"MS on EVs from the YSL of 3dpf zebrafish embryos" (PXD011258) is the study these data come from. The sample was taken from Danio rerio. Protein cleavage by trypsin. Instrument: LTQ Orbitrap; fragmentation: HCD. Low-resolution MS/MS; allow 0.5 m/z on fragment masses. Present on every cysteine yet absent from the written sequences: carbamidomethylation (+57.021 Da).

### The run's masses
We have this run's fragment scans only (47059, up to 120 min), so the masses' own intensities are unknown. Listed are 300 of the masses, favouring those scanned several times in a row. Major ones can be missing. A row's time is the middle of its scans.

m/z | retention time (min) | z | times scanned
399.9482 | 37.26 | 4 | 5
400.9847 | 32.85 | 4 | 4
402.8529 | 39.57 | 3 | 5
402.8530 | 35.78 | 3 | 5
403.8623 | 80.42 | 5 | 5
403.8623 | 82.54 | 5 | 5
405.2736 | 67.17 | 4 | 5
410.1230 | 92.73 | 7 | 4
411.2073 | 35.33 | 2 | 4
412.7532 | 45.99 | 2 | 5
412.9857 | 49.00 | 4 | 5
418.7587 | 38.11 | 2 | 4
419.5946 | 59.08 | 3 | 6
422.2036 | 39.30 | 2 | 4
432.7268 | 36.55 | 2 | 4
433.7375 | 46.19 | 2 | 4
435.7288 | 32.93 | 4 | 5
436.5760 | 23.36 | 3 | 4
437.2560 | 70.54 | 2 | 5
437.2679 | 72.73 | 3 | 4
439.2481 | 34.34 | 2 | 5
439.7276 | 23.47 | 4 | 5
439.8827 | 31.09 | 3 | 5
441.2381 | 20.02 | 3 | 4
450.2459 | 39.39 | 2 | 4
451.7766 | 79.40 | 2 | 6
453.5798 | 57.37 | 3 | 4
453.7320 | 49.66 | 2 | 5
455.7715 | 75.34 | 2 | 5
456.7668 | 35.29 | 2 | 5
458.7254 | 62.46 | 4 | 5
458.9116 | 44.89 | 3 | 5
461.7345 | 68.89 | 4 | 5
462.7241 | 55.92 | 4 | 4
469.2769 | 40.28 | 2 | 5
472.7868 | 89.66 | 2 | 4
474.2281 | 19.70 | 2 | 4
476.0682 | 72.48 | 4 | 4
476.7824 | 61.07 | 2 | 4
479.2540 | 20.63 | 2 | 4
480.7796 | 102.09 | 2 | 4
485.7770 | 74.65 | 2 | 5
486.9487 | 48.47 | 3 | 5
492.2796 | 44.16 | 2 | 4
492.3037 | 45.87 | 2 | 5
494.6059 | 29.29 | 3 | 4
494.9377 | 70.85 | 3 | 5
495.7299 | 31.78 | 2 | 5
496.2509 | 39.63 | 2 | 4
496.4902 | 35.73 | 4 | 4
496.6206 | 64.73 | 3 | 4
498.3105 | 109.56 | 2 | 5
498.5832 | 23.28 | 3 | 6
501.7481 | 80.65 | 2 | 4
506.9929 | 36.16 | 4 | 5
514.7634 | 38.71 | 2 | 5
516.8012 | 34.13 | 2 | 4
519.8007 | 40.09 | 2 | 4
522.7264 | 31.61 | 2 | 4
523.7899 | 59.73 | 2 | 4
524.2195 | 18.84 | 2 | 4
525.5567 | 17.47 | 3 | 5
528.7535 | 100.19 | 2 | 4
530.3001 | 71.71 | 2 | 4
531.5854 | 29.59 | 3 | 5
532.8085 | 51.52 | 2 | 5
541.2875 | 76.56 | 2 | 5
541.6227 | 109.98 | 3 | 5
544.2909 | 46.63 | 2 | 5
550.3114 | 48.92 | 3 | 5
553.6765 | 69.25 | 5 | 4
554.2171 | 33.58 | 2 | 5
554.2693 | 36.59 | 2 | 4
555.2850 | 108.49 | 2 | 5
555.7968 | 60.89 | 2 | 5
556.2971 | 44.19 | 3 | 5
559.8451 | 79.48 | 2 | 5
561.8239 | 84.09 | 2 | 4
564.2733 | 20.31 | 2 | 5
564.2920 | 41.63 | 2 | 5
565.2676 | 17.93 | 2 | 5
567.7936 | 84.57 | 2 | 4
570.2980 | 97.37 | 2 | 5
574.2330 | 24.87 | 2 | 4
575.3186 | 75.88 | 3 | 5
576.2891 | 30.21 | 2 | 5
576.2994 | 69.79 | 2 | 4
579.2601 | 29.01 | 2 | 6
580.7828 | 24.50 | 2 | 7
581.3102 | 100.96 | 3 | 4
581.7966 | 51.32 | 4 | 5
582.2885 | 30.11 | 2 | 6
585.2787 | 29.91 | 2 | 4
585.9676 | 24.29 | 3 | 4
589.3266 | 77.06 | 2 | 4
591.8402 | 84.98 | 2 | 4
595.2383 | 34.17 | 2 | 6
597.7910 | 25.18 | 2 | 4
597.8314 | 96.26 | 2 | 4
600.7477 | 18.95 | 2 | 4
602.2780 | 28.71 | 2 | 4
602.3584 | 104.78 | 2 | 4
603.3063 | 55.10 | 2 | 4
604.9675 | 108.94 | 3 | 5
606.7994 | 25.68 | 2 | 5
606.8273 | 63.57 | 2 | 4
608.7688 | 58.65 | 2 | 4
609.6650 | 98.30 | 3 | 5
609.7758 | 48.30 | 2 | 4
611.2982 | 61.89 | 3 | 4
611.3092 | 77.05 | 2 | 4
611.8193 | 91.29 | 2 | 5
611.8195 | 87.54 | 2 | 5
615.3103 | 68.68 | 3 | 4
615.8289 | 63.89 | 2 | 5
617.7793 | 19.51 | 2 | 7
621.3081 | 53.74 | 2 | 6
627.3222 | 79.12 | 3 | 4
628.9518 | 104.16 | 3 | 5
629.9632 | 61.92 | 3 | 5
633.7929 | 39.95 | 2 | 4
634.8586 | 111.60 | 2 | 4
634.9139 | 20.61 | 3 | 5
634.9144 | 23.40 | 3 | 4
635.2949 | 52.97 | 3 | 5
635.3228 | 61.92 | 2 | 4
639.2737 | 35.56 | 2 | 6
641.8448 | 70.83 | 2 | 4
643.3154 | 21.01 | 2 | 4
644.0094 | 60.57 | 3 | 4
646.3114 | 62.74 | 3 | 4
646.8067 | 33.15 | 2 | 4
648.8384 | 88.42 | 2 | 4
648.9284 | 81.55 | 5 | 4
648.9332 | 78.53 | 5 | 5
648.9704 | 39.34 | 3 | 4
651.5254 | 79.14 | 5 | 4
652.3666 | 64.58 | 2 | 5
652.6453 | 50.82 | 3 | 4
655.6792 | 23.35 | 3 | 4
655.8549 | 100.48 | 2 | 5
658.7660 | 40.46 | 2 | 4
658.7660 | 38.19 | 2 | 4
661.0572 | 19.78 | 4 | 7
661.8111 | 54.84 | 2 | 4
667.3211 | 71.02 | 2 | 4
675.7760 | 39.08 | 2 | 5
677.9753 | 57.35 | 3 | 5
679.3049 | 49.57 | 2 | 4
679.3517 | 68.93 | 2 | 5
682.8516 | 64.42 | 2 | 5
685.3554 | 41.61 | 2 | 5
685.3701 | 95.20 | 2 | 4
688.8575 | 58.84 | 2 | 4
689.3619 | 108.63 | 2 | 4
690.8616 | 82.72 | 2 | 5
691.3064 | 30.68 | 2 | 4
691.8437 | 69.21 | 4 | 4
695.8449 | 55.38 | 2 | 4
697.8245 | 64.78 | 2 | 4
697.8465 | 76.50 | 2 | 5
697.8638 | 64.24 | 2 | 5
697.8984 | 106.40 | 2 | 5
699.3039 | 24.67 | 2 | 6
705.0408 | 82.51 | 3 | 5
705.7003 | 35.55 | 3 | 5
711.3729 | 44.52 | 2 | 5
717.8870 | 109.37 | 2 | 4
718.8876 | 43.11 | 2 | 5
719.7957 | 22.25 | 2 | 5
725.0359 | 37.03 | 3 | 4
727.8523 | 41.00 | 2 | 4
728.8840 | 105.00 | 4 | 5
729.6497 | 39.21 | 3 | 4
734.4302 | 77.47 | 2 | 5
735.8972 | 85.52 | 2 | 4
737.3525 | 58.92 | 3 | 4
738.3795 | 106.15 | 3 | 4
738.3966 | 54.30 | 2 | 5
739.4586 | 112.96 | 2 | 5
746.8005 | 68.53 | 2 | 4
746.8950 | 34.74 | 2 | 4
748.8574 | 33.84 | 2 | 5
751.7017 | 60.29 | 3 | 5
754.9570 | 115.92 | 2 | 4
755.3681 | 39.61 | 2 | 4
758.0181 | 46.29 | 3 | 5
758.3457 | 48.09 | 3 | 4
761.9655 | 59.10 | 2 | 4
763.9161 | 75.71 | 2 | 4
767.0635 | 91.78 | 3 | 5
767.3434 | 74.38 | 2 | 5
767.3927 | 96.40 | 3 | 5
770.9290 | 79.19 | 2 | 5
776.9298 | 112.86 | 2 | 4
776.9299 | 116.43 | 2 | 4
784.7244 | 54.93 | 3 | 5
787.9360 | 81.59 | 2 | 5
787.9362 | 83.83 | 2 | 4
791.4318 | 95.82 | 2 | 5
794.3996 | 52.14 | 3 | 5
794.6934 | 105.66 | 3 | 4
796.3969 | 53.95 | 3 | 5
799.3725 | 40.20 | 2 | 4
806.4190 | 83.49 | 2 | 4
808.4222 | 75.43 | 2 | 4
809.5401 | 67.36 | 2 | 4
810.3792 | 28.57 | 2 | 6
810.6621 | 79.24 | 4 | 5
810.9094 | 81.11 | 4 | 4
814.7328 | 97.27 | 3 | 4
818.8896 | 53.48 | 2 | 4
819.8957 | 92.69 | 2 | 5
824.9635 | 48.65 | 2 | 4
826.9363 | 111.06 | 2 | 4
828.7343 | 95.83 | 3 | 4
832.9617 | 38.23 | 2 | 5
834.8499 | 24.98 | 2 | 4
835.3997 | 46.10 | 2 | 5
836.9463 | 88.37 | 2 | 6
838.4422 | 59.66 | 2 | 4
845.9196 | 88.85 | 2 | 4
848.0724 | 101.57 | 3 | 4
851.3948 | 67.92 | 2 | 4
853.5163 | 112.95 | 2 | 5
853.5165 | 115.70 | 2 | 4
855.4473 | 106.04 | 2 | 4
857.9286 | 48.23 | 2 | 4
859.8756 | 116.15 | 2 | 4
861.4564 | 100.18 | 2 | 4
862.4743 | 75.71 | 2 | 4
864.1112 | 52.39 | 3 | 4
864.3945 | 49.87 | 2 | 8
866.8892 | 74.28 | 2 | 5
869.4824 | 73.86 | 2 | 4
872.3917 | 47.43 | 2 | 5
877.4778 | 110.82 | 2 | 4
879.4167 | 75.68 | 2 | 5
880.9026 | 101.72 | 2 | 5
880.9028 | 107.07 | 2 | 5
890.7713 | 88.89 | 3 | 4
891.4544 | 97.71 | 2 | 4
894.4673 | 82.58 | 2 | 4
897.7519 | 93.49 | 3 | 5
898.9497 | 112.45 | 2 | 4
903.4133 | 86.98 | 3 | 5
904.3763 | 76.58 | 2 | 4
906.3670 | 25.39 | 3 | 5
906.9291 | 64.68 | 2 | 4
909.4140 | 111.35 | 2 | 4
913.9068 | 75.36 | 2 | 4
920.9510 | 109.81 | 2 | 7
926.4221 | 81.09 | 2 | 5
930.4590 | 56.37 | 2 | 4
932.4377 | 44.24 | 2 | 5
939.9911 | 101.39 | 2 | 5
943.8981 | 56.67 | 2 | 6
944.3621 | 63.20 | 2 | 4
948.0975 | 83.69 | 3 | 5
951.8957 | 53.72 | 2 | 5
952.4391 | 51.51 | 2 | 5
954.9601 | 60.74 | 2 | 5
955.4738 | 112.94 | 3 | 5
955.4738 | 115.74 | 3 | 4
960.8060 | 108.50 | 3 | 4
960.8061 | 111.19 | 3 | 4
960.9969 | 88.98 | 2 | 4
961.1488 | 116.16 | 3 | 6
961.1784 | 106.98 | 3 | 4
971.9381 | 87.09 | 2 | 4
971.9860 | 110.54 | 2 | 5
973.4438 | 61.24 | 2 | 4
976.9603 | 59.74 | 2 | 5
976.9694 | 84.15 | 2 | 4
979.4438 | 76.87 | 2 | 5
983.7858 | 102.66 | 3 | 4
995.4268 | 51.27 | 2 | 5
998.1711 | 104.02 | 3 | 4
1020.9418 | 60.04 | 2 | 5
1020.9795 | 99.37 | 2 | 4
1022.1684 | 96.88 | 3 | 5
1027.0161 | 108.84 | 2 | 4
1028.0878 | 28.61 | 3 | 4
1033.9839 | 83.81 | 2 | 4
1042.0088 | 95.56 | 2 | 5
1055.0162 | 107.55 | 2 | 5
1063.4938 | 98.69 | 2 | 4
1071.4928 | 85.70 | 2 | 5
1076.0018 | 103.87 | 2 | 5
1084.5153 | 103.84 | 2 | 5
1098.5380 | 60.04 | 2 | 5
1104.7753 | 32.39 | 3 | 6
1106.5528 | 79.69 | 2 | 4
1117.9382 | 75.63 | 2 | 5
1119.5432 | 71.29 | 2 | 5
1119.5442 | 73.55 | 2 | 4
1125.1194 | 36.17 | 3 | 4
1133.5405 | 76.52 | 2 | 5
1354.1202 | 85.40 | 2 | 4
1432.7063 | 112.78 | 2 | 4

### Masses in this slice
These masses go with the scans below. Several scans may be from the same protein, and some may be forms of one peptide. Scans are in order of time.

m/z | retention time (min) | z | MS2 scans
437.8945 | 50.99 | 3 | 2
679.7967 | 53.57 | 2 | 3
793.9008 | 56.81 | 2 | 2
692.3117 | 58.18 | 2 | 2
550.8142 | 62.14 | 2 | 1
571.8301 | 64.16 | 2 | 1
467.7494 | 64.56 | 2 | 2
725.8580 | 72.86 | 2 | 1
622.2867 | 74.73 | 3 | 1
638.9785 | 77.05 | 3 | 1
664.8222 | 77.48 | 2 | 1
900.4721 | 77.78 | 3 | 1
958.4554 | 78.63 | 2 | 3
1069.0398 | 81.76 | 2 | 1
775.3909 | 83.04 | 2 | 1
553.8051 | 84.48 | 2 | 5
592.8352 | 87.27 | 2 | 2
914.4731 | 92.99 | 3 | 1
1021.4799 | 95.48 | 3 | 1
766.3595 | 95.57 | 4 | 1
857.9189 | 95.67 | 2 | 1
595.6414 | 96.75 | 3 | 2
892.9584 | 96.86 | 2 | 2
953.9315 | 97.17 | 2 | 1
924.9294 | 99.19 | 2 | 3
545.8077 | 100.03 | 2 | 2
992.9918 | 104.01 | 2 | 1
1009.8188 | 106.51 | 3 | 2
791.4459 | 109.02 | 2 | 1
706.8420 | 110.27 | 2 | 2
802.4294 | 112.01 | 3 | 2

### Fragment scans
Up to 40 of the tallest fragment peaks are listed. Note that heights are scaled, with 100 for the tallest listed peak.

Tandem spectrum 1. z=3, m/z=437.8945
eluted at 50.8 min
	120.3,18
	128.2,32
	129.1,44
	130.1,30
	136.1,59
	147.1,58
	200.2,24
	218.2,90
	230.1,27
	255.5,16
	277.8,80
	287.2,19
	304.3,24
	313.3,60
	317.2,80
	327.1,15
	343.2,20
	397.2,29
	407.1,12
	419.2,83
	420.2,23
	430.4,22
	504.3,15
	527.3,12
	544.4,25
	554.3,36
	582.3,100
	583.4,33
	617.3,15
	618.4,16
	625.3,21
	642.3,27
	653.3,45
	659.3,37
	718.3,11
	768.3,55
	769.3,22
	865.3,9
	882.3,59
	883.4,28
Putative IDs: {"FRDYADNLVAK": "99%"}
From: Apolipoprotein Bb, tandem duplicate 1 isoform X1 (apobb.1, A0A8M2B7H0)
Matched peaks:
y1+	147.1
y2+	218.2
y3+	317.2
y4+	430.4
y5+	544.4
y6+	659.3
b2+	304.3
b3+	419.2
b4+	582.3
b5+	653.3
b5++	327.1
b6+	768.3
b7+	882.3
y1-H2O+	129.1
y2-H2O+	200.2
y5-NH3+	527.3
y6-NH3+	642.3
b2-NH3+	287.2
b7-NH3+	865.3
imm(Y)	136.1
b3+ 13C	420.2
b6+ 13C	769.3
b7+ 13C	883.4

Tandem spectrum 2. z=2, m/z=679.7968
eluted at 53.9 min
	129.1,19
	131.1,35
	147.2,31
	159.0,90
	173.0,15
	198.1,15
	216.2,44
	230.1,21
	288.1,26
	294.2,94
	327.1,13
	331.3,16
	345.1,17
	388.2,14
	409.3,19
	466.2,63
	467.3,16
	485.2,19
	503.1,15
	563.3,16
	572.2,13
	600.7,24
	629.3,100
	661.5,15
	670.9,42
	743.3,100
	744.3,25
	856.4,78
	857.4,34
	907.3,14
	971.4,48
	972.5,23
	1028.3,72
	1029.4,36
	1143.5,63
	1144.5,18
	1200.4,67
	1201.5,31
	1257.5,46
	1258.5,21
Putative IDs: {"TGGN[Deamidated]GDLNYGDFK": "98%"}
From: Apolipoprotein Bb, tandem duplicate 1 isoform X1 (apobb.1, A0A8M2B7H0)
Matched peaks:
y1+	147.2
y2+	294.2
y3+	409.3
y4+	466.2
y5+	629.3
y6+	743.3
y7+	856.4
y8+	971.4
y9+	1028.3
y10+	1143.5
y10++	572.2
y11+	1200.4
y11++	600.7
y12+	1257.5
b2+	159.0
b3+	216.2
b4+	331.3
b5+	388.2
b6+	503.1
y1-H2O+	129.1
y10-H2O++	563.3
b3-H2O+	198.1
b6-H2O+	485.2
a2+	131.1
precursor-H2O++	670.9
y4+ 13C	467.3
y6+ 13C	744.3
y7+ 13C	857.4
y8+ 13C	972.5
y9+ 13C	1029.4
y10+ 13C	1144.5
y11+ 13C	1201.5
y12+ 13C	1258.5

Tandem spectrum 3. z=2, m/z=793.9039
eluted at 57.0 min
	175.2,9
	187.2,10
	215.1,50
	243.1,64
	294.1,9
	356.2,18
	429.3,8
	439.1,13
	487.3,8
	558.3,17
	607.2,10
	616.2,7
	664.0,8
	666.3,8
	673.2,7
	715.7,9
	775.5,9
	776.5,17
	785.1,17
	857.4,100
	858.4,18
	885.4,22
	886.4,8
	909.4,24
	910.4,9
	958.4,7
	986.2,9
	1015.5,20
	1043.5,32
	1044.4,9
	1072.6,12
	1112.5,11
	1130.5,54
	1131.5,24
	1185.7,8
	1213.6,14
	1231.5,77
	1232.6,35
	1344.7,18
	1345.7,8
Putative IDs: {"EIITS[Formyl]GTPSDAAIQR": "60%", "EIITSGT[Formyl]PSDAAIQR": "25%", "something else": "15%"}
The site of the modification is ambiguous.
From: Apolipoprotein Bb, tandem duplicate 1 isoform X1 (apobb.1, A0A8M2B7H0)
Matched peaks for the first candidate:
y1+	175.2
y4+	487.3
y5+	558.3
y8+	857.4
y9+	958.4
y10+	1015.5
y11+	1130.5
y12+	1231.5
y12++	616.2
y13+	1344.7
b2+	243.1
b3+	356.2
y11-H2O+	1112.5
y12-H2O+	1213.6
y12-H2O++	607.2
y13-H2O++	664.0
b4-H2O+	439.1
a2+	215.1
y8++ or a4+	429.3
precursor-H2O++	785.1
y8+ 13C	858.4
y11+ 13C	1131.5
y12+ 13C	1232.6
y13+ 13C	1345.7

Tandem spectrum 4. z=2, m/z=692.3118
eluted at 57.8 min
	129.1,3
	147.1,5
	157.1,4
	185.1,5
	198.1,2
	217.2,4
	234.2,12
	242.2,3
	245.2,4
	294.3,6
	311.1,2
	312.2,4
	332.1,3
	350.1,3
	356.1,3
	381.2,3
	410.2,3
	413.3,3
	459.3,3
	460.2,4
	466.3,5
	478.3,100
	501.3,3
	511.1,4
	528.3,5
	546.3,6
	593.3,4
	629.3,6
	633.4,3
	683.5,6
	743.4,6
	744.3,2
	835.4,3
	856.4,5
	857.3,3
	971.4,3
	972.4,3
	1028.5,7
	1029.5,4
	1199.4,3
Relative to scan 2, this peptide measures about 25.03 Da heavier. Recurring here: that scan's y1+, y2+, y4+, y5+, y6+, y7+, y8+ and y9+. Moved by the same mass: scan 2's b4+ to 356.1, b5+ to 413.3, b6+ to 528.3.
Putative IDs: {"[Delta:H(2)C(2)]-TGGNGDLNYGDFK": "85%", "something else": "15%"}
From: Apolipoprotein Bb, tandem duplicate 1 isoform X1 (apobb.1, A0A8M2B7H0)
Matched peaks:
y1+	147.1
y2+	294.3
y4+	466.3
y5+	629.3
y6+	743.4
y7+	856.4
y8+	971.4
y9+	1028.5
b2+	185.1
b3+	242.2
b4+	356.1
b5+	413.3
b6+	528.3
y1-H2O+	129.1
a2+	157.1
precursor-H2O++	683.5
y6+ 13C	744.3
y7+ 13C	857.3
y9+ 13C	1029.5

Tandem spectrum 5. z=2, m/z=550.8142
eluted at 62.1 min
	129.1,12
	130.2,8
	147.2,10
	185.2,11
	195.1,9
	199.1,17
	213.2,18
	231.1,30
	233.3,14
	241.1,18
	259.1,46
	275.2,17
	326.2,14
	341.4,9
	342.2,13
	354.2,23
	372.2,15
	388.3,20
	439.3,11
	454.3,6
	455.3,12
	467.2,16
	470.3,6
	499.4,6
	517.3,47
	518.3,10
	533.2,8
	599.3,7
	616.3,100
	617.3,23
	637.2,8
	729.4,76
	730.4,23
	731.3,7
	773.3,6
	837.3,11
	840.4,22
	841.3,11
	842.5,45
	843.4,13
Putative IDs: {"EEIIVEIQK": "99%"}
From: Apolipoprotein Bb, tandem duplicate 1 isoform X1 (apobb.1, A0A8M2B7H0)
Matched peaks:
y1+	147.2
y2+	275.2
y3+	388.3
y4+	517.3
y5+	616.3
y6+	729.4
y7+	842.5
b2+	259.1
b3+	372.2
y1-H2O+	129.1
y4-H2O+	499.4
y5-NH3+	599.3
b2-H2O+	241.1
b3-H2O+	354.2
b4-H2O+	467.2
a2+	231.1
y4+ 13C	518.3
y5+ 13C	617.3
y6+ 13C	730.4
y7+ 13C	843.4

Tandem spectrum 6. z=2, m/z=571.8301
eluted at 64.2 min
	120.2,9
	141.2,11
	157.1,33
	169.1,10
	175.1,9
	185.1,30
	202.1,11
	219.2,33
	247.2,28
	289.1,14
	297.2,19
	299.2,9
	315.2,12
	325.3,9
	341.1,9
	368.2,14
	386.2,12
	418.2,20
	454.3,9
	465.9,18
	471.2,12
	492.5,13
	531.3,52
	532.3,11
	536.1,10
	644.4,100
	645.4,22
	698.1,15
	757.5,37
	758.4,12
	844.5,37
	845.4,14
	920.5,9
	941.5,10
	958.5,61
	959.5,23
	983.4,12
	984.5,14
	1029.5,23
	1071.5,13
Putative IDs: {"LANSLLLENR": "99%"}
From: Apolipoprotein Bb, tandem duplicate 1 isoform X1 (apobb.1, A0A8M2B7H0)
Matched peaks:
y1+	175.1
y2+	289.1
y3+	418.2
y4+	531.3
y5+	644.4
y6+	757.5
y7+	844.5
y8+	958.5
y9+	1029.5
b2+	185.1
b3+	299.2
b4+	386.2
y8-NH3+	941.5
b4-H2O+	368.2
a2+	157.1
y4+ 13C	532.3
y5+ 13C	645.4
y6+ 13C	758.4
y7+ 13C	845.4
y8+ 13C	959.5

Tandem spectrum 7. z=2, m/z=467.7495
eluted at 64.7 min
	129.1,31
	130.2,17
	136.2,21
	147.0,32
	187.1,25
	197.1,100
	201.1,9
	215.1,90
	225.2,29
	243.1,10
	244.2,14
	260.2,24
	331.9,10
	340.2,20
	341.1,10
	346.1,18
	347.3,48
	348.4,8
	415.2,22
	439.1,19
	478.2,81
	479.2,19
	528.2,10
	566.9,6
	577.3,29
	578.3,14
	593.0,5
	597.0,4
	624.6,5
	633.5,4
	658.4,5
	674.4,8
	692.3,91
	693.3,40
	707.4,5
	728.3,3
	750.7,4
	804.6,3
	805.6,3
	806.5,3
Putative IDs: {"EIDVMSIK": "99%"}
From: Apolipoprotein Bb, tandem duplicate 1 isoform X1 (apobb.1, A0A8M2B7H0)
Matched peaks:
y1+	147.0
y2+	260.2
y3+	347.3
y4+	478.2
y5+	577.3
y6+	692.3
b2+	243.1
y1-H2O+	129.1
y6-H2O+	674.4
b2-H2O+	225.2
b3-H2O+	340.2
a2+	215.1
y4+ 13C	479.2
y5+ 13C	578.3
y6+ 13C	693.3

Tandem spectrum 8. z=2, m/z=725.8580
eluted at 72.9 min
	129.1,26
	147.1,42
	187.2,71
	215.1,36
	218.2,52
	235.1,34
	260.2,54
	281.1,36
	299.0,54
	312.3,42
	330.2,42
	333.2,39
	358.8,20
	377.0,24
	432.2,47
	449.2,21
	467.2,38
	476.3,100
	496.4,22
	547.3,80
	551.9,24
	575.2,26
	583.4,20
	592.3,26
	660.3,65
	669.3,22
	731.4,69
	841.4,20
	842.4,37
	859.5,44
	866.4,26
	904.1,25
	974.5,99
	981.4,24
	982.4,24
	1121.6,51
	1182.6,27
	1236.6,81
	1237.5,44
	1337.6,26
Putative IDs: {"LTDFDQAIDVDAK": "99%"}
From: Apolipoprotein Bb, tandem duplicate 1 isoform X1 (apobb.1, A0A8M2B7H0)
Matched peaks:
y1+	147.1
y2+	218.2
y3+	333.2
y4+	432.2
y5+	547.3
y6+	660.3
y7+	731.4
y8+	859.5
y9+	974.5
y10+	1121.6
y11+	1236.6
y12+	1337.6
y12++	669.3
b2+	215.1
b3+	330.2
b5+	592.3
y1-H2O+	129.1
y8-H2O+	841.4
b5-NH3+	575.2
a2+	187.2
a4+	449.2
y11+ 13C	1237.5

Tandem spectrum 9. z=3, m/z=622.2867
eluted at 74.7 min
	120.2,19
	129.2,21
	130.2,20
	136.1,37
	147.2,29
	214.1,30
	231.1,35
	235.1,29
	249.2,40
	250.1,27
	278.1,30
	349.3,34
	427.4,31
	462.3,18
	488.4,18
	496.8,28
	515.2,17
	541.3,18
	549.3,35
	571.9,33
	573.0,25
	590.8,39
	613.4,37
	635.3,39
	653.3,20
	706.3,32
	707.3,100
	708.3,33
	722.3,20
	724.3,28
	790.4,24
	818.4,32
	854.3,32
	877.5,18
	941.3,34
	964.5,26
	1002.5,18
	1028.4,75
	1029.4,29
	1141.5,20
Putative IDs: {"EFVNYALSSM[Oxidation]SACIEK": "99%"}
From: Apolipoprotein Bb, tandem duplicate 1 isoform X1 (apobb.1, A0A8M2B7H0)
Matched peaks:
y1+	147.2
y4+	549.3
y6+	707.3
y7+	854.3
y8+	941.3
y9+	1028.4
y9++	515.2
y10+	1141.5
b5+	653.3
b6+	724.3
b6-H2O+	706.3
a2+	249.2
y8-H2O++ or a4+	462.3
imm(F)	120.2
imm(Y)	136.1
y6+ 13C	708.3
y9+ 13C	1029.4

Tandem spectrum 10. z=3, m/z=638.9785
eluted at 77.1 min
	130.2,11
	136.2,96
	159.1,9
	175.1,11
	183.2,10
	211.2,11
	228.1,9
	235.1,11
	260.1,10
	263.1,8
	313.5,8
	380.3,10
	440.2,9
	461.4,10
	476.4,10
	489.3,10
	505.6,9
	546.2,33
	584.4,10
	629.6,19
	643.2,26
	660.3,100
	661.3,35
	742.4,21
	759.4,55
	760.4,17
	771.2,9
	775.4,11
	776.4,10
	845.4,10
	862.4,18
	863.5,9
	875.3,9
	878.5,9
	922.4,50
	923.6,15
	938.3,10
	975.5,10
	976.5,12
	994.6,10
Putative IDs: {"GTLNYDESLYVNGNSLR": "90%"}
From: Apolipoprotein Bb, tandem duplicate 1 isoform X1 (apobb.1, A0A8M2B7H0)
Matched peaks:
y1+	175.1
y4+	489.3
y5+	546.2
y6+	660.3
y7+	759.4
y7++	380.3
y8+	922.4
b2+	159.1
b14++	771.2
y6-NH3+	643.2
b7-H2O+	775.4
imm(Y)	136.2
y6+ 13C	661.3
y7+ 13C	760.4
y8+ 13C	923.6

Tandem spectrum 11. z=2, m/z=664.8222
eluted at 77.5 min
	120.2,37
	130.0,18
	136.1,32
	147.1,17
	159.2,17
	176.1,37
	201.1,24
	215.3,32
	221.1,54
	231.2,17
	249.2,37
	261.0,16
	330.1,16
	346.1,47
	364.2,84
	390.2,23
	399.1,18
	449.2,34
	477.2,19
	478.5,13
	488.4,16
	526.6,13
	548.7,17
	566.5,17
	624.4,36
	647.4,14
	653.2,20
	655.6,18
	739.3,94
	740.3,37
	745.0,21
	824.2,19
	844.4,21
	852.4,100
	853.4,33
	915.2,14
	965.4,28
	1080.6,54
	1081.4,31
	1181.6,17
Putative IDs: {"FTDILN[Deamidated]SFNEK": "99%"}
From: Apolipoprotein Bb, tandem duplicate 1 isoform X1 (apobb.1, A0A8M2B7H0)
Matched peaks:
y1+	147.1
y3+	390.2
y5+	624.4
y6+	739.3
y7+	852.4
y8+	965.4
y9+	1080.6
y10+	1181.6
b2+	249.2
b3+	364.2
b4+	477.2
b2-H2O+	231.2
b3-H2O+	346.1
a2+	221.1
a4+	449.2
precursor-H2O++	655.6
y6+ 13C	740.3
y7+ 13C	853.4
y9+ 13C	1081.4

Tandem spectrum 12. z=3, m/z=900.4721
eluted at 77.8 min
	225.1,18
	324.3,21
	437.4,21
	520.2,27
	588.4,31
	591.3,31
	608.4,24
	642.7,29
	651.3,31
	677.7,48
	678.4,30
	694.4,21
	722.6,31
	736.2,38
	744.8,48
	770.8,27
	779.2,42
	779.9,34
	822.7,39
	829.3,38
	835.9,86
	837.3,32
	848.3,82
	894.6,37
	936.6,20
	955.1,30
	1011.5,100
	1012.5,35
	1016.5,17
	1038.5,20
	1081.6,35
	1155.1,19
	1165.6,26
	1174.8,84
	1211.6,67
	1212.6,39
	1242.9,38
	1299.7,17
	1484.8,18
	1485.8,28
Putative IDs: {"ITHSVLAIDHQSSVSLYGLSAQASSK": "99%"}
From: Apolipoprotein Bb, tandem duplicate 1 isoform X1 (apobb.1, A0A8M2B7H0)
Matched peaks:
y5+	520.2
y6+	591.3
y7+	678.4
y9+	848.3
y10+	1011.5
y12+	1211.6
y15+	1484.8
y21++	1081.6
y23++	1174.8
y24++	1242.9
y24+++	829.3
b6+	651.3
b11++	608.4
b14++	744.8
b18++	955.1
b24+++	822.7
y23-H2O++	1165.6
b16-H2O++	835.9
a3+	324.3
a7+	694.4
y20-NH3++ or y20-H2O++	1016.5
precursor-H2O+++	894.6
y10+ 13C	1012.5
y12+ 13C	1212.6

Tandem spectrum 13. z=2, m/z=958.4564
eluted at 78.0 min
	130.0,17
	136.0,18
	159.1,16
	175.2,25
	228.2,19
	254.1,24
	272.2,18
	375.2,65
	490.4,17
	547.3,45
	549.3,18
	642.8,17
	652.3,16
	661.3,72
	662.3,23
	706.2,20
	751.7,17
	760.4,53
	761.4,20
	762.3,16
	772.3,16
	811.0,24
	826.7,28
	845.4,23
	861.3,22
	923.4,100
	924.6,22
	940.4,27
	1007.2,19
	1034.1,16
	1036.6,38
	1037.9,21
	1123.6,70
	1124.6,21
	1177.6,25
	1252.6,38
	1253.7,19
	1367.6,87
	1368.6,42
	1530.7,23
Putative IDs: {"GTLNYDESLYVNGN[Deamidated]SLR": "98%"}
From: Apolipoprotein Bb, tandem duplicate 1 isoform X1 (apobb.1, A0A8M2B7H0)
Matched peaks:
y1+	175.2
y3+	375.2
y4+	490.4
y5+	547.3
y6+	661.3
y7+	760.4
y8+	923.4
y9+	1036.6
y10+	1123.6
y11+	1252.6
y12+	1367.6
y13+	1530.7
b2+	159.1
b3+	272.2
b5+	549.3
b3-H2O+	254.1
imm(Y)	136.0
y6+ 13C	662.3
y7+ 13C	761.4
y8+ 13C	924.6
y10+ 13C	1124.6
y11+ 13C	1253.7
y12+ 13C	1368.6

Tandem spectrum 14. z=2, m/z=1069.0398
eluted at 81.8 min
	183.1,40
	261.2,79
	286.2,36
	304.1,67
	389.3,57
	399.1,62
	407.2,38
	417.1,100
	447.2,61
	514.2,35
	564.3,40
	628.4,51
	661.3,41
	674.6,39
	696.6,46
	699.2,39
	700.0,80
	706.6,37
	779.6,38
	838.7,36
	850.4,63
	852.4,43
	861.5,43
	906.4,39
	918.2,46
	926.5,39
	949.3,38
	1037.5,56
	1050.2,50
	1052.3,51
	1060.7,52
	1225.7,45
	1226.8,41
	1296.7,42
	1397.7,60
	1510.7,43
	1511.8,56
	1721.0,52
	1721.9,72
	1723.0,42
Putative IDs: {"[Acetyl]-M[Oxidation]NLPILTANANHQLTADNK": "85%", "something else": "15%"}
From: Apolipoprotein Bb, tandem duplicate 1 isoform X1 (apobb.1, A0A8M2B7H0)
Matched peaks:
y2+	261.2
y4+	447.2
y6+	661.3
y8+	926.5
y11+	1225.7
y12+	1296.7
y13+	1397.7
y13++	699.2
y14+	1510.7
y16+	1721.0
b2+	304.1
b3+	417.1
b4+	514.2
b2-H2O+	286.2
b3-H2O+	399.1
a3+	389.3
y11+ 13C	1226.8

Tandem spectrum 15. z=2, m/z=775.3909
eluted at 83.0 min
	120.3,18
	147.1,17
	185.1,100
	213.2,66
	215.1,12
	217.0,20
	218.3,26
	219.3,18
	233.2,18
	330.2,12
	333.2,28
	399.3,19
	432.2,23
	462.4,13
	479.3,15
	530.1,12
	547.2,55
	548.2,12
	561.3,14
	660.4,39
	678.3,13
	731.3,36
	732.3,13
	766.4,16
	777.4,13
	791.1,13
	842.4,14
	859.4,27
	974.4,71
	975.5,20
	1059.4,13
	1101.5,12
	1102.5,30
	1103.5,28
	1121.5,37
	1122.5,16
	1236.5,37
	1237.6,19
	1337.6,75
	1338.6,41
Against scan 8, this peptide measures about 99.07 Da heavier. The peaks in common include scan 8's y5+, y6+, y7+, y8+, y9+, y10+, y11+ and y12+.
Putative IDs: {"VLTDFDQAIDVDAK": "99%"}
From: Apolipoprotein Bb, tandem duplicate 1 isoform X1 (apobb.1, A0A8M2B7H0)
Matched peaks:
y1+	147.1
y2+	218.3
y3+	333.2
y4+	432.2
y5+	547.2
y6+	660.4
y7+	731.3
y8+	859.4
y9+	974.4
y10+	1121.5
y10++	561.3
y11+	1236.5
y12+	1337.6
b2+	213.2
y8-NH3+	842.4
b10-NH3+	1101.5
a2+	185.1
precursor-H2O++	766.4
y5+ 13C	548.2
y7+ 13C	732.3
y9+ 13C	975.5
y10+ 13C	1122.5
y11+ 13C	1237.6
y12+ 13C	1338.6

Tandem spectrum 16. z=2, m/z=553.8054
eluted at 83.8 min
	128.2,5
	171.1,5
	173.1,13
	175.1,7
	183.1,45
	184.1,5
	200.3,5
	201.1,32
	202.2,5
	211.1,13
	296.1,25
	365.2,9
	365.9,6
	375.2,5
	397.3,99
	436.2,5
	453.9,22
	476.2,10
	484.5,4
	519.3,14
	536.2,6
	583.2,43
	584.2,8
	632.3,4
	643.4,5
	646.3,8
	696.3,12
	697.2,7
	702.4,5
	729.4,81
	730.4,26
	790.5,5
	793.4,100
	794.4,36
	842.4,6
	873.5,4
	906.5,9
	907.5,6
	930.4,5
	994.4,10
Putative IDs: {"VTIPIFNM[Oxidation]R": "99%"}
From: Apolipoprotein Bb, tandem duplicate 1 isoform X1 (apobb.1, A0A8M2B7H0)
Matched peaks:
y1+	175.1
y3+	436.2
y4+	583.2
y5+	696.3
y6+	793.4
y6++	397.3
y7+	906.5
y7++	453.9
b2+	201.1
b2-H2O+	183.1
b3-H2O+	296.1
a2+	173.1
a6+	643.4
y4+ 13C	584.2
y6+ 13C	794.4
y7+ 13C	907.5

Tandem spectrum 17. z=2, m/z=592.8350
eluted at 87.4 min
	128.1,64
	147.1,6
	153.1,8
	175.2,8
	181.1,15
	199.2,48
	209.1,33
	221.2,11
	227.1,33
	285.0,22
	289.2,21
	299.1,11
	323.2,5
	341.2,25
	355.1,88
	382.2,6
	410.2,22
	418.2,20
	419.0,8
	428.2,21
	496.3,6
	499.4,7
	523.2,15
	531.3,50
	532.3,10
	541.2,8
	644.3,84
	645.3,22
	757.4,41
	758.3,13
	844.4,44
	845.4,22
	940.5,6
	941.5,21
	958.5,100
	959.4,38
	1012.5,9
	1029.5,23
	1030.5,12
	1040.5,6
Relative to scan 6, this peptide measures about 42.01 Da heavier. The peaks in common include scan 6's y2+, y3+, y4+, y5+, y6+, y7+, y8+ and y9+. Shifted by that mass: scan 6's b2+ to 227.1, b3+ to 341.2, b4+ to 428.2.
Putative IDs: {"[Acetyl]-LANSLLLENR": "80%", "something else": "20%"}
From: Apolipoprotein Bb, tandem duplicate 1 isoform X1 (apobb.1, A0A8M2B7H0), if the peptide is right
Matched peaks:
y1+	175.2
y2+	289.2
y3+	418.2
y4+	531.3
y5+	644.3
y6+	757.4
y7+	844.4
y8+	958.5
y9+	1029.5
b2+	227.1
b3+	341.2
b4+	428.2
b5+	541.2
y8-H2O+	940.5
y8-NH3+	941.5
y9-NH3+	1012.5
b2-H2O+	209.1
b3-H2O+	323.2
b4-H2O+	410.2
b5-H2O+	523.2
a1+	128.1
a2+	199.2
y3+ 13C	419.0
y4+ 13C	532.3
y5+ 13C	645.3
y6+ 13C	758.3
y7+ 13C	845.4
y8+ 13C	959.4
y9+ 13C	1030.5

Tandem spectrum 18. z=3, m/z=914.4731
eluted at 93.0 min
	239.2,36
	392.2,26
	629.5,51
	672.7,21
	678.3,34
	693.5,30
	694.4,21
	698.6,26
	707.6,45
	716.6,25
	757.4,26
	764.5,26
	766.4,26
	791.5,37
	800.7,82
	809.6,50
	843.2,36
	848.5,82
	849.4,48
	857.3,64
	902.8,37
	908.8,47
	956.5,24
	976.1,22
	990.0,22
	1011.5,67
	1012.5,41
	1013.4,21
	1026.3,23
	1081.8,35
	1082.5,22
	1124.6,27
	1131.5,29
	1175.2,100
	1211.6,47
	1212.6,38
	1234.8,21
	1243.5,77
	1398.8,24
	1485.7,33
Putative IDs: unidentified

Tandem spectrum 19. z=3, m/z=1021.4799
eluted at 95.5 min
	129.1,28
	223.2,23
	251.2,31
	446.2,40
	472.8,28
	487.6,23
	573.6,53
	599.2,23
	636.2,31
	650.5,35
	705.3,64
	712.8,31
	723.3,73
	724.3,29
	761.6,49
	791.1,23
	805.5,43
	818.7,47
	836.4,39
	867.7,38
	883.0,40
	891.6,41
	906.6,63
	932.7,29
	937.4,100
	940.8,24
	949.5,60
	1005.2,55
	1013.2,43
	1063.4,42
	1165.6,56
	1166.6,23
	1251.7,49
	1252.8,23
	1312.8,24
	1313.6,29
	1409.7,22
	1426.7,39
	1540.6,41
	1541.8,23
Putative IDs: {"HIEGTHESTATMNLNNFEVTLSMATDAK": "90%"}
From: Apolipoprotein Bb, tandem duplicate 1 isoform X1 (apobb.1, A0A8M2B7H0)
Matched peaks:
y6+	636.2
y7+	723.3
y8+	836.4
y9+	937.4
y11+	1165.6
y12+	1312.8
y13+	1426.7
y14+	1540.6
y24++	1313.6
b2+	251.2
b8++	446.2
b17++	949.5
y1-H2O+	129.1
a2+	223.2
b13++ or y7-H2O+	705.3
b15++ or y15-H2O++	818.7
b10+ or b19++	1063.4
b13+ or y13-NH3+	1409.7
y7+ 13C	724.3
y11+ 13C	1166.6
y14+ 13C	1541.8

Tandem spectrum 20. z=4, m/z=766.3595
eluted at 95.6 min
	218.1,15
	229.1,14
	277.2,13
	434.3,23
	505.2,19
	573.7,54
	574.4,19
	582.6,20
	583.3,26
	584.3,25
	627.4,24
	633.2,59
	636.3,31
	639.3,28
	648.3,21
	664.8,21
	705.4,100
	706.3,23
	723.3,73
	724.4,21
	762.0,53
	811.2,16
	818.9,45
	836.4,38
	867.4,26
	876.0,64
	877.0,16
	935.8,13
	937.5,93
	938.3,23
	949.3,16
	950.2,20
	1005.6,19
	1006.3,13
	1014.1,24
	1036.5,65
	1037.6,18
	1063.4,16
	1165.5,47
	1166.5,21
The same neutral mass as scan 19, at another charge and at about the same time. The peaks in common include scan 19's y6+, y7+, y8+, y9+ and y11+.
Putative IDs: {"HIEGTHESTATMNLNNFEVTLSMATDAK": "99%"}
From: Apolipoprotein Bb, tandem duplicate 1 isoform X1 (apobb.1, A0A8M2B7H0)
Matched peaks:
y2+	218.1
y4+	434.3
y5+	505.2
y6+	636.3
y7+	723.3
y8+	836.4
y9+	937.5
y10+	1036.5
y11+	1165.5
y17++	950.2
b12++	648.3
b13++	705.4
b15++	818.9
b16++	876.0
b18++	1014.1
b17++ or b26+++	949.3
b10+ or b19++	1063.4
y7+ 13C	724.4
y9+ 13C	938.3
y10+ 13C	1037.6
y11+ 13C	1166.5

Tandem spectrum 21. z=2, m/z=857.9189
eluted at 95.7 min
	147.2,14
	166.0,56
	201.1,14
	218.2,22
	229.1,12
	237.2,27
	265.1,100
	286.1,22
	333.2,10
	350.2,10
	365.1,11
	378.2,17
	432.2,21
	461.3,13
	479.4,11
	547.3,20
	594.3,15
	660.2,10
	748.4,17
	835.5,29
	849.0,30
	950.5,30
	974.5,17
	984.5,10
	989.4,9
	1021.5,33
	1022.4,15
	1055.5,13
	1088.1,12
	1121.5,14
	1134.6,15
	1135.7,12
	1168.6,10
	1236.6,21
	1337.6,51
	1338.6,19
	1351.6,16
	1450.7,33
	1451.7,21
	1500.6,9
Relative to scan 15, this peptide measures about 165.06 Da heavier. The peaks in common include scan 15's y2+, y3+, y4+, y5+, y9+, y10+, y11+ and y12+. Moved by the same mass: scan 15's b2+ to 378.2 (b3+ here).
Putative IDs: {"[Formyl]-HVLTDFDQAIDVDAK": "90%"}
From: Apolipoprotein Bb, tandem duplicate 1 isoform X1 (apobb.1, A0A8M2B7H0)
Matched peaks:
y1+	147.2
y2+	218.2
y3+	333.2
y4+	432.2
y5+	547.3
y9+	974.5
y10+	1121.5
y11+	1236.6
y12+	1337.6
y13+	1450.7
b1+	166.0
b2+	265.1
b3+	378.2
b5+	594.3
b8+	984.5
b9+	1055.5
b10+	1168.6
y2-NH3+	201.1
b4-H2O+	461.3
a2+	237.2
a3+	350.2
y6+ or y12-H2O++	660.2
precursor-H2O++	849.0
y12+ 13C	1338.6
y13+ 13C	1451.7

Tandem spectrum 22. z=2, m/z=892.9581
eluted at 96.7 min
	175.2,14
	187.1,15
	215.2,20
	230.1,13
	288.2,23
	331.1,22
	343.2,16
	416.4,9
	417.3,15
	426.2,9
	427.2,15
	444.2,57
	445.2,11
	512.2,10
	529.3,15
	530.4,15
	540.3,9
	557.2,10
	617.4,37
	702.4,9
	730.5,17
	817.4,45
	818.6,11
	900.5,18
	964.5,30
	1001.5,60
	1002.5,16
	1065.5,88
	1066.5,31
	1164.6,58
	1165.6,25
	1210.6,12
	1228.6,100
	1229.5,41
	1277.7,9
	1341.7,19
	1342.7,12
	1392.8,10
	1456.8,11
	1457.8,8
Putative IDs: {"LTNDLYTM[Oxidation]SLSLEIR": "99%"}
From: Apolipoprotein Bb, tandem duplicate 1 isoform X1 (apobb.1, A0A8M2B7H0)
Matched peaks:
y1+	175.2
y2+	288.2
y3+	417.3
y4+	530.4
y5+	617.4
y6+	730.5
y7+	817.4
y8+	964.5
y9+	1065.5
y10+	1228.6
y11+	1341.7
y12+	1456.8
b2+	215.2
b4+	444.2
b5+	557.2
y4-H2O+	512.2
y10-H2O+	1210.6
b4-H2O+	426.2
b4-NH3+	427.2
b5-NH3+	540.3
b6-H2O+	702.4
a2+	187.1
a4+	416.4
a5+	529.3
b4+ 13C	445.2
y7+ 13C	818.6
y9+ 13C	1066.5
y10+ 13C	1229.5
y11+ 13C	1342.7
y12+ 13C	1457.8

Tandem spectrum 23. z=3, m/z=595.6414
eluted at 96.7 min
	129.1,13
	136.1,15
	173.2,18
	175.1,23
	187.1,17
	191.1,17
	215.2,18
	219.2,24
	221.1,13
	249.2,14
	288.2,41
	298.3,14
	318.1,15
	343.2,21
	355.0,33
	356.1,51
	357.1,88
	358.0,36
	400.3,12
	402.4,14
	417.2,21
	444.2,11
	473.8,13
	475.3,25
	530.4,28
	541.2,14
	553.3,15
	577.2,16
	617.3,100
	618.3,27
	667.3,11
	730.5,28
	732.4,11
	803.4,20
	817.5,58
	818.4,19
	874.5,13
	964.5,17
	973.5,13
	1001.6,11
The same neutral mass as scan 22, at another charge and at about the same time. The peaks in common include that scan's y1+, y2+, y3+, y4+, y5+, y6+, y7+ and y8+.
Putative IDs: {"LTNDLYTM[Oxidation]SLSLEIR": "99%"}
From: Apolipoprotein Bb, tandem duplicate 1 isoform X1 (apobb.1, A0A8M2B7H0)
Matched peaks:
y1+	175.1
y2+	288.2
y3+	417.2
y4+	530.4
y5+	617.3
y6+	730.5
y7+	817.5
y8+	964.5
b2+	215.2
b4+	444.2
y8-H2O++	473.8
b7-H2O+	803.4
b7-H2O++	402.4
a2+	187.1
y7-H2O++ or y3-NH3+	400.3
imm(Y)	136.1
y5+ 13C	618.3
y7+ 13C	818.4

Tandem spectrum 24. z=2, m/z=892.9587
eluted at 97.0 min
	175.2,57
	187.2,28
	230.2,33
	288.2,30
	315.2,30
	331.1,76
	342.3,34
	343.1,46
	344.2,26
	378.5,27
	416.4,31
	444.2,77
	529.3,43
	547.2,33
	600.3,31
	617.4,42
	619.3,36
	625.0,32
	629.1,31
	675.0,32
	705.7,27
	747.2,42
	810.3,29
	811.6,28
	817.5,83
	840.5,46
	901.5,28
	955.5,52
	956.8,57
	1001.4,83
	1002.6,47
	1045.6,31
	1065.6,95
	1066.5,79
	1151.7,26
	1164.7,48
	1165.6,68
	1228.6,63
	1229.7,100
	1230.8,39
Same neutral mass as scan 23, at another charge and at about the same time. The peaks in common include scan 23's b4+, y1+, y2+, y5+ and y7+.
Putative IDs: {"LTNDLYTM[Oxidation]SLSLEIR": "99%"}
From: Apolipoprotein Bb, tandem duplicate 1 isoform X1 (apobb.1, A0A8M2B7H0)
Matched peaks:
y1+	175.2
y2+	288.2
y5+	617.4
y7+	817.5
y9+	1065.6
y10+	1228.6
b4+	444.2
b10-NH3+	1151.7
a2+	187.2
y9+ 13C	1066.5

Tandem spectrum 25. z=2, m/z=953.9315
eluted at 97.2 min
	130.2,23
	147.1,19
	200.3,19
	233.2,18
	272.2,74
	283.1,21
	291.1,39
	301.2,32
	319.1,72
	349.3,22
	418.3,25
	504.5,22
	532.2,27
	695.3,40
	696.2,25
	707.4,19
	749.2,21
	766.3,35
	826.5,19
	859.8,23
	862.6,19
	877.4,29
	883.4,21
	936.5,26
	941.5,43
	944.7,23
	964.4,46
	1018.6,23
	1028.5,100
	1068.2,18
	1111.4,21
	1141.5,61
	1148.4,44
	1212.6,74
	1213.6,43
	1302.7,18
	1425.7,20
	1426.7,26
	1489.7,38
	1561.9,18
Relative to scan 9, the neutral mass is about 42.01 Da heavier. Recurring here: that scan's y1+, y6+, y8+, y9+ and y10+. Moved by the same mass: that scan's b5+ to 695.3, b6+ to 766.3.
Putative IDs: {"[Acetyl]-EFVNYALSSM[Oxidation]SACIEK": "85%", "something else": "15%"}
From: Apolipoprotein Bb, tandem duplicate 1 isoform X1 (apobb.1, A0A8M2B7H0)
Matched peaks:
y1+	147.1
y6+	707.4
y8+	941.5
y9+	1028.5
y10+	1141.5
y11+	1212.6
y13+	1489.7
b2+	319.1
b3+	418.3
b4+	532.2
b5+	695.3
b6+	766.3
y1-NH3+	130.2
b2-H2O+	301.2
b6-NH3+	749.2
a2+	291.1
y11+ 13C	1213.6

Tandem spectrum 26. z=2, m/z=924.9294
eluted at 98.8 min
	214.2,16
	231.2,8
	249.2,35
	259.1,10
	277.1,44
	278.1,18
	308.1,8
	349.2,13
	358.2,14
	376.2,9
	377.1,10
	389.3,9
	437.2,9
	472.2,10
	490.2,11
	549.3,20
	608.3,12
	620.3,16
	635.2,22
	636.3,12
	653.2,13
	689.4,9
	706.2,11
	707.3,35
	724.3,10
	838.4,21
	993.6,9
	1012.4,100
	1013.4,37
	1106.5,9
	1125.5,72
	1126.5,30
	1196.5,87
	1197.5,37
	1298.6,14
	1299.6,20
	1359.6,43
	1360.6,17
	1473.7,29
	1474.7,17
Against scan 9, the neutral mass is about 15.99 Da lighter. The peaks in common include scan 9's b5+, b6+, y4+ and y6+. Shifted by that mass: scan 9's y7+ to 838.4, y9+ to 1012.4, y10+ to 1125.5.
Putative IDs: {"EFVNYALSSMSACIEK": "99%"}
From: Apolipoprotein Bb, tandem duplicate 1 isoform X1 (apobb.1, A0A8M2B7H0)
Matched peaks:
y3+	389.3
y4+	549.3
y5+	620.3
y6+	707.3
y7+	838.4
y9+	1012.4
y10+	1125.5
y11+	1196.5
y12+	1359.6
y13+	1473.7
b2+	277.1
b3+	376.2
b4+	490.2
b5+	653.2
b6+	724.3
y6-H2O+	689.4
b3-H2O+	358.2
b4-H2O+	472.2
b5-H2O+	635.2
b6-H2O+	706.2
a2+	249.2
y2-NH3+ or b2-H2O+	259.1
y9+ 13C	1013.4
y10+ 13C	1126.5
y11+ 13C	1197.5
y12+ 13C	1360.6
y13+ 13C	1474.7

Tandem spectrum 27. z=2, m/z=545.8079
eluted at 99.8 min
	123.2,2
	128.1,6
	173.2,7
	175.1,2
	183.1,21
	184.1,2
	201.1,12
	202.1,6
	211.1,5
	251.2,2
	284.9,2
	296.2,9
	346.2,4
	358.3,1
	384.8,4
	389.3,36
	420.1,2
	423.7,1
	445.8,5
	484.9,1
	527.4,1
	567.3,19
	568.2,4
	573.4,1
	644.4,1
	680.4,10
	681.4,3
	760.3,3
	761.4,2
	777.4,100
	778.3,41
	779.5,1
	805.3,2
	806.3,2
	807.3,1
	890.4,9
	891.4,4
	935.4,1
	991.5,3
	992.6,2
Relative to scan 16, this peptide measures about 15.99 Da lighter. Shared peaks include scan 16's b2+ and y1+. Shifted by that mass, divided by the ion's charge: scan 16's y4+ to 567.3, y5+ to 680.4, y6+ to 777.4, y6++ to 389.3, y7+ to 890.4.
Putative IDs: {"VTIPIFNMR": "99%"}
From: Apolipoprotein Bb, tandem duplicate 1 isoform X1 (apobb.1, A0A8M2B7H0)
Matched peaks:
y1+	175.1
y4+	567.3
y5+	680.4
y6+	777.4
y6++	389.3
y7+	890.4
y7++	445.8
y8+	991.5
b2+	201.1
y6-NH3+	760.3
b2-H2O+	183.1
b3-H2O+	296.2
a2+	173.2
y4+ 13C	568.2
y5+ 13C	681.4
y6-NH3+ 13C	761.4
y6+ 13C	778.3
y7+ 13C	891.4
y8+ 13C	992.6

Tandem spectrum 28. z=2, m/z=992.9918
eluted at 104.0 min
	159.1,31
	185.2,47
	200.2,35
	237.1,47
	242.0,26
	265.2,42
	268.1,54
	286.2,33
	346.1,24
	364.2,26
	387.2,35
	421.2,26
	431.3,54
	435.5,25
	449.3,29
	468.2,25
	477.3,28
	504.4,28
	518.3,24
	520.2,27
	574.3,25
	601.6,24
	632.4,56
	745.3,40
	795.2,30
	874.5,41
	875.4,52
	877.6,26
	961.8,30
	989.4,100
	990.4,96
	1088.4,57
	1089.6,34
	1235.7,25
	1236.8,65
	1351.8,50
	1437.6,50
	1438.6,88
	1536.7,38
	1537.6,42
Putative IDs: {"LATYVSDFVN[Deamidated]ELNLEEK": "98%"}
From: Apolipoprotein Bb, tandem duplicate 1 isoform X1 (apobb.1, A0A8M2B7H0)
Matched peaks:
y4+	518.3
y5+	632.4
y6+	745.3
y7+	874.5
y8+	989.4
y9+	1088.4
y10+	1235.7
y12+	1437.6
y13+	1536.7
b2+	185.2
b3+	286.2
b4+	449.3
y3-H2O+	387.2
b3-H2O+	268.1
a4+	421.2
a5+	520.2
y9+ 13C	1089.6
y13+ 13C	1537.6

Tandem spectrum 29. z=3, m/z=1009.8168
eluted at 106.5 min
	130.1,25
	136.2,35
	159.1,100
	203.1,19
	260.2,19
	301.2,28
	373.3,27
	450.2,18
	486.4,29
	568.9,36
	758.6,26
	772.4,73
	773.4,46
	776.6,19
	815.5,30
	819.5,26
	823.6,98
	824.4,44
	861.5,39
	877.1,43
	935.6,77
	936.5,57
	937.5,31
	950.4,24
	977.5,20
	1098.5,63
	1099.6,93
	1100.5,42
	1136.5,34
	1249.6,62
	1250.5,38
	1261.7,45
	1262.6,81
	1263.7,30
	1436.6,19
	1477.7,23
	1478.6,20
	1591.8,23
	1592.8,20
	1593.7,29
Putative IDs: {"TTYNDKLNADLWNSEYYYGNDIILK at M+1": "40%", "TTYNDKLNADLWN[Deamidated]SEYYYGNDIILK": "25%", "TTYNDKLNADLWNSEYYYGN[Deamidated]DIILK": "15%", "something else": "20%"}
From: Apolipoprotein Bb, tandem duplicate 1 isoform X1 (apobb.1, A0A8M2B7H0)
Matched peaks for the first candidate:
y2+	260.2
y3+	373.3
y4+	486.4
y5++	301.2
y7+	772.4
y8+	935.6
y9+	1098.5
y10+	1261.7
y12+	1477.7
y13+	1591.8
b2+	203.1
b8+	950.4
b10+	1136.5
b10++	568.9
b11+	1249.6
y1-NH3+	130.1
imm(Y)	136.2
imm(W)	159.1
y7+ 13C	773.4
y8+ 13C	936.5
b11+ 13C	1250.5
y12+ 13C	1478.6
y13+ 13C	1592.8

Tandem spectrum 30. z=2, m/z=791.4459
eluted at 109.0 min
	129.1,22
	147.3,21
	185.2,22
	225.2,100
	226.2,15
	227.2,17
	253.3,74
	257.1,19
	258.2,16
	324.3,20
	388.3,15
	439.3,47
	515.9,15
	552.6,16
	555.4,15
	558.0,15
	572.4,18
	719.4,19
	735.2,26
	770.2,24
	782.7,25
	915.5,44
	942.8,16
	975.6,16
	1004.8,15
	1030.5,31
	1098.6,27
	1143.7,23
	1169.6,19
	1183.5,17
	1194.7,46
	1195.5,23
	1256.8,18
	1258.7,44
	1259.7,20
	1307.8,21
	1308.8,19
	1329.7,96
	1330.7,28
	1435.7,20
Putative IDs: {"[Delta:H(2)C(2)]-ILADIDIREEIQK": "75%", "something else": "25%"}
From: Apolipoprotein Bb, tandem duplicate 1 isoform X1 (apobb.1, A0A8M2B7H0), if the peptide is right
Matched peaks:
y1+	147.3
y3+	388.3
y7+	915.5
y8+	1030.5
y8++	515.9
y9+	1143.7
y9++	572.4
y10+	1258.7
y11+	1329.7
b2+	253.3
b3+	324.3
b4+	439.3
b10+	1194.7
b11+	1307.8
b12+	1435.7
y1-H2O+	129.1
y2-H2O+	257.1
a2+	225.2
precursor-H2O++	782.7
b10+ 13C	1195.5
y10+ 13C	1259.7
b11+ 13C	1308.8
y11+ 13C	1330.7

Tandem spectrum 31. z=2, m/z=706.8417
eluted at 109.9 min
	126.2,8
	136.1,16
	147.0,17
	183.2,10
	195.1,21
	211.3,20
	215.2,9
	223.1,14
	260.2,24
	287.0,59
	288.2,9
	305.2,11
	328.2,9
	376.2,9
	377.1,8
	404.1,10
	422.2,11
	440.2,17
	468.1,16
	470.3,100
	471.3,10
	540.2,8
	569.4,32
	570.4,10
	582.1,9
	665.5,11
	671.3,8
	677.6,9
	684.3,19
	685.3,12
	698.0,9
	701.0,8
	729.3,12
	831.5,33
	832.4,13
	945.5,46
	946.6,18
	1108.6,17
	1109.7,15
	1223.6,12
Putative IDs: {"[Acetyl]-M[Oxidation]DYNFDVPIIK": "90%"}
From: Apolipoprotein Bb, tandem duplicate 1 isoform X1 (apobb.1, A0A8M2B7H0)
Matched peaks:
y1+	147.0
y2+	260.2
y4+	470.3
y5+	569.4
y6+	684.3
y7+	831.5
y8+	945.5
y9+	1108.6
y10+	1223.6
b2+	305.2
b3+	468.1
b4+	582.1
b5+	729.3
b2-H2O+	287.0
a3+	440.2
precursor-H2O++	698.0
imm(Y)	136.1
y4+ 13C	471.3
y5+ 13C	570.4
y7+ 13C	832.4
y8+ 13C	946.6
y9+ 13C	1109.7

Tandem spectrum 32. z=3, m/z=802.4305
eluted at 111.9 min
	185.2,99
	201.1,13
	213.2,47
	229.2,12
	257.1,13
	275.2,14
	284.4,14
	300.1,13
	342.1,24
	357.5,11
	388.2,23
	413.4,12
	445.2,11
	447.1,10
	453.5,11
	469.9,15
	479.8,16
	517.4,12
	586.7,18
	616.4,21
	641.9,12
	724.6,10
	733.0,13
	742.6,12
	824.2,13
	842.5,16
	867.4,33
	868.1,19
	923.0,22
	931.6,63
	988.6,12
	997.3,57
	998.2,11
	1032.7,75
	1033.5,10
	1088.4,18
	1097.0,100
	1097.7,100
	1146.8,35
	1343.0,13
Against scan 5, the neutral mass is about 1304.66 Da heavier. Recurring here: scan 5's y2+, y3+, y4+, y5+ and y7+.
Putative IDs: {"IVEAMQSYINREEIIVEIQK": "99%"}
From: Apolipoprotein Bb, tandem duplicate 1 isoform X1 (apobb.1, A0A8M2B7H0)
Matched peaks:
y2+	275.2
y3+	388.2
y4+	517.4
y5+	616.4
y7+	842.5
y12++	742.6
y13++	824.2
y14++	867.4
y15++	931.6
y16++	997.3
y17++	1032.7
y18++	1097.0
y19++	1146.8
b2+	213.2
b3+	342.1
b4+	413.4
y2-H2O+	257.1
a2+	185.2

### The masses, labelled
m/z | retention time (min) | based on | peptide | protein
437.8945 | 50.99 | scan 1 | FRDYADNLVAK | apobb.1
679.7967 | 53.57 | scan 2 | TGGN[Deamidated]GDLNYGDFK | apobb.1
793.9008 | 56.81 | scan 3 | EIITS[Formyl]GTPSDAAIQR (site uncertain) | apobb.1
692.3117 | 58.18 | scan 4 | [Delta:H(2)C(2)]-TGGNGDLNYGDFK | apobb.1
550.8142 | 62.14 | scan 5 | EEIIVEIQK | apobb.1
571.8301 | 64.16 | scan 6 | LANSLLLENR | apobb.1
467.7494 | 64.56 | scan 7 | EIDVMSIK | apobb.1
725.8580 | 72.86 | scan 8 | LTDFDQAIDVDAK | apobb.1
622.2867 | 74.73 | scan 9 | EFVNYALSSM[Oxidation]SACIEK | apobb.1
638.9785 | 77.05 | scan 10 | GTLNYDESLYVNGNSLR | apobb.1
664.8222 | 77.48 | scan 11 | FTDILN[Deamidated]SFNEK | apobb.1
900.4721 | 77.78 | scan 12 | ITHSVLAIDHQSSVSLYGLSAQASSK | apobb.1
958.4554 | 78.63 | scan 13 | GTLNYDESLYVNGN[Deamidated]SLR | apobb.1
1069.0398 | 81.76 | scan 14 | [Acetyl]-M[Oxidation]NLPILTANANHQLTADNK | apobb.1
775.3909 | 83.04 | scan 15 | VLTDFDQAIDVDAK | apobb.1
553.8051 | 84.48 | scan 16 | VTIPIFNM[Oxidation]R | apobb.1
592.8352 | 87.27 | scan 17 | [Acetyl]-LANSLLLENR (uncertain) | apobb.1, if the peptide is right
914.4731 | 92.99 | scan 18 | unassigned | -
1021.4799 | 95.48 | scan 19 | HIEGTHESTATMNLNNFEVTLSMATDAK | apobb.1
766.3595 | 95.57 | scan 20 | HIEGTHESTATMNLNNFEVTLSMATDAK | apobb.1
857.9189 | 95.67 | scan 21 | [Formyl]-HVLTDFDQAIDVDAK | apobb.1
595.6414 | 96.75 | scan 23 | LTNDLYTM[Oxidation]SLSLEIR | apobb.1
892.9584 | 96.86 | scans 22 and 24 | LTNDLYTM[Oxidation]SLSLEIR | apobb.1
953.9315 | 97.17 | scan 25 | [Acetyl]-EFVNYALSSM[Oxidation]SACIEK | apobb.1
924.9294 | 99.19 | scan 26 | EFVNYALSSMSACIEK | apobb.1
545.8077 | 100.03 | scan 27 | VTIPIFNMR | apobb.1
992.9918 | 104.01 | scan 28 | LATYVSDFVN[Deamidated]ELNLEEK | apobb.1
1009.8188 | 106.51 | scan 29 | TTYNDKLNADLWNSEYYYGNDIILK at M+1 (modification uncertain) | apobb.1
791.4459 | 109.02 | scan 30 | [Delta:H(2)C(2)]-ILADIDIREEIQK (uncertain) | apobb.1, if the peptide is right
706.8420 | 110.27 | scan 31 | [Acetyl]-M[Oxidation]DYNFDVPIIK | apobb.1
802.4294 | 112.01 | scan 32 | IVEAMQSYINREEIIVEIQK | apobb.1

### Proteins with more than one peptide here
- Scans 1, 2, 3, 4, 5, 6, 7, 8, 9, 10, 11, 12, 13, 14, 15, 16, 19, 20, 21, 22, 23, 24, 25, 26, 27, 28, 29, 31 and 32: 21 peptides of Apolipoprotein Bb, tandem duplicate 1 isoform X1 (apobb.1, A0A8M2B7H0). These scans cover residues 1953-1989, 2042-2067, 2087-2094, 2146-2156, 2287-2301, 2309-2324, 2577-2585, 2643-2668, 2700-2724, 2972-2986, 3052-3108, 3119-3129, 3171-3187 and 3192-3204 of its 3739 residues. Scans 17 and 30 may belong here too.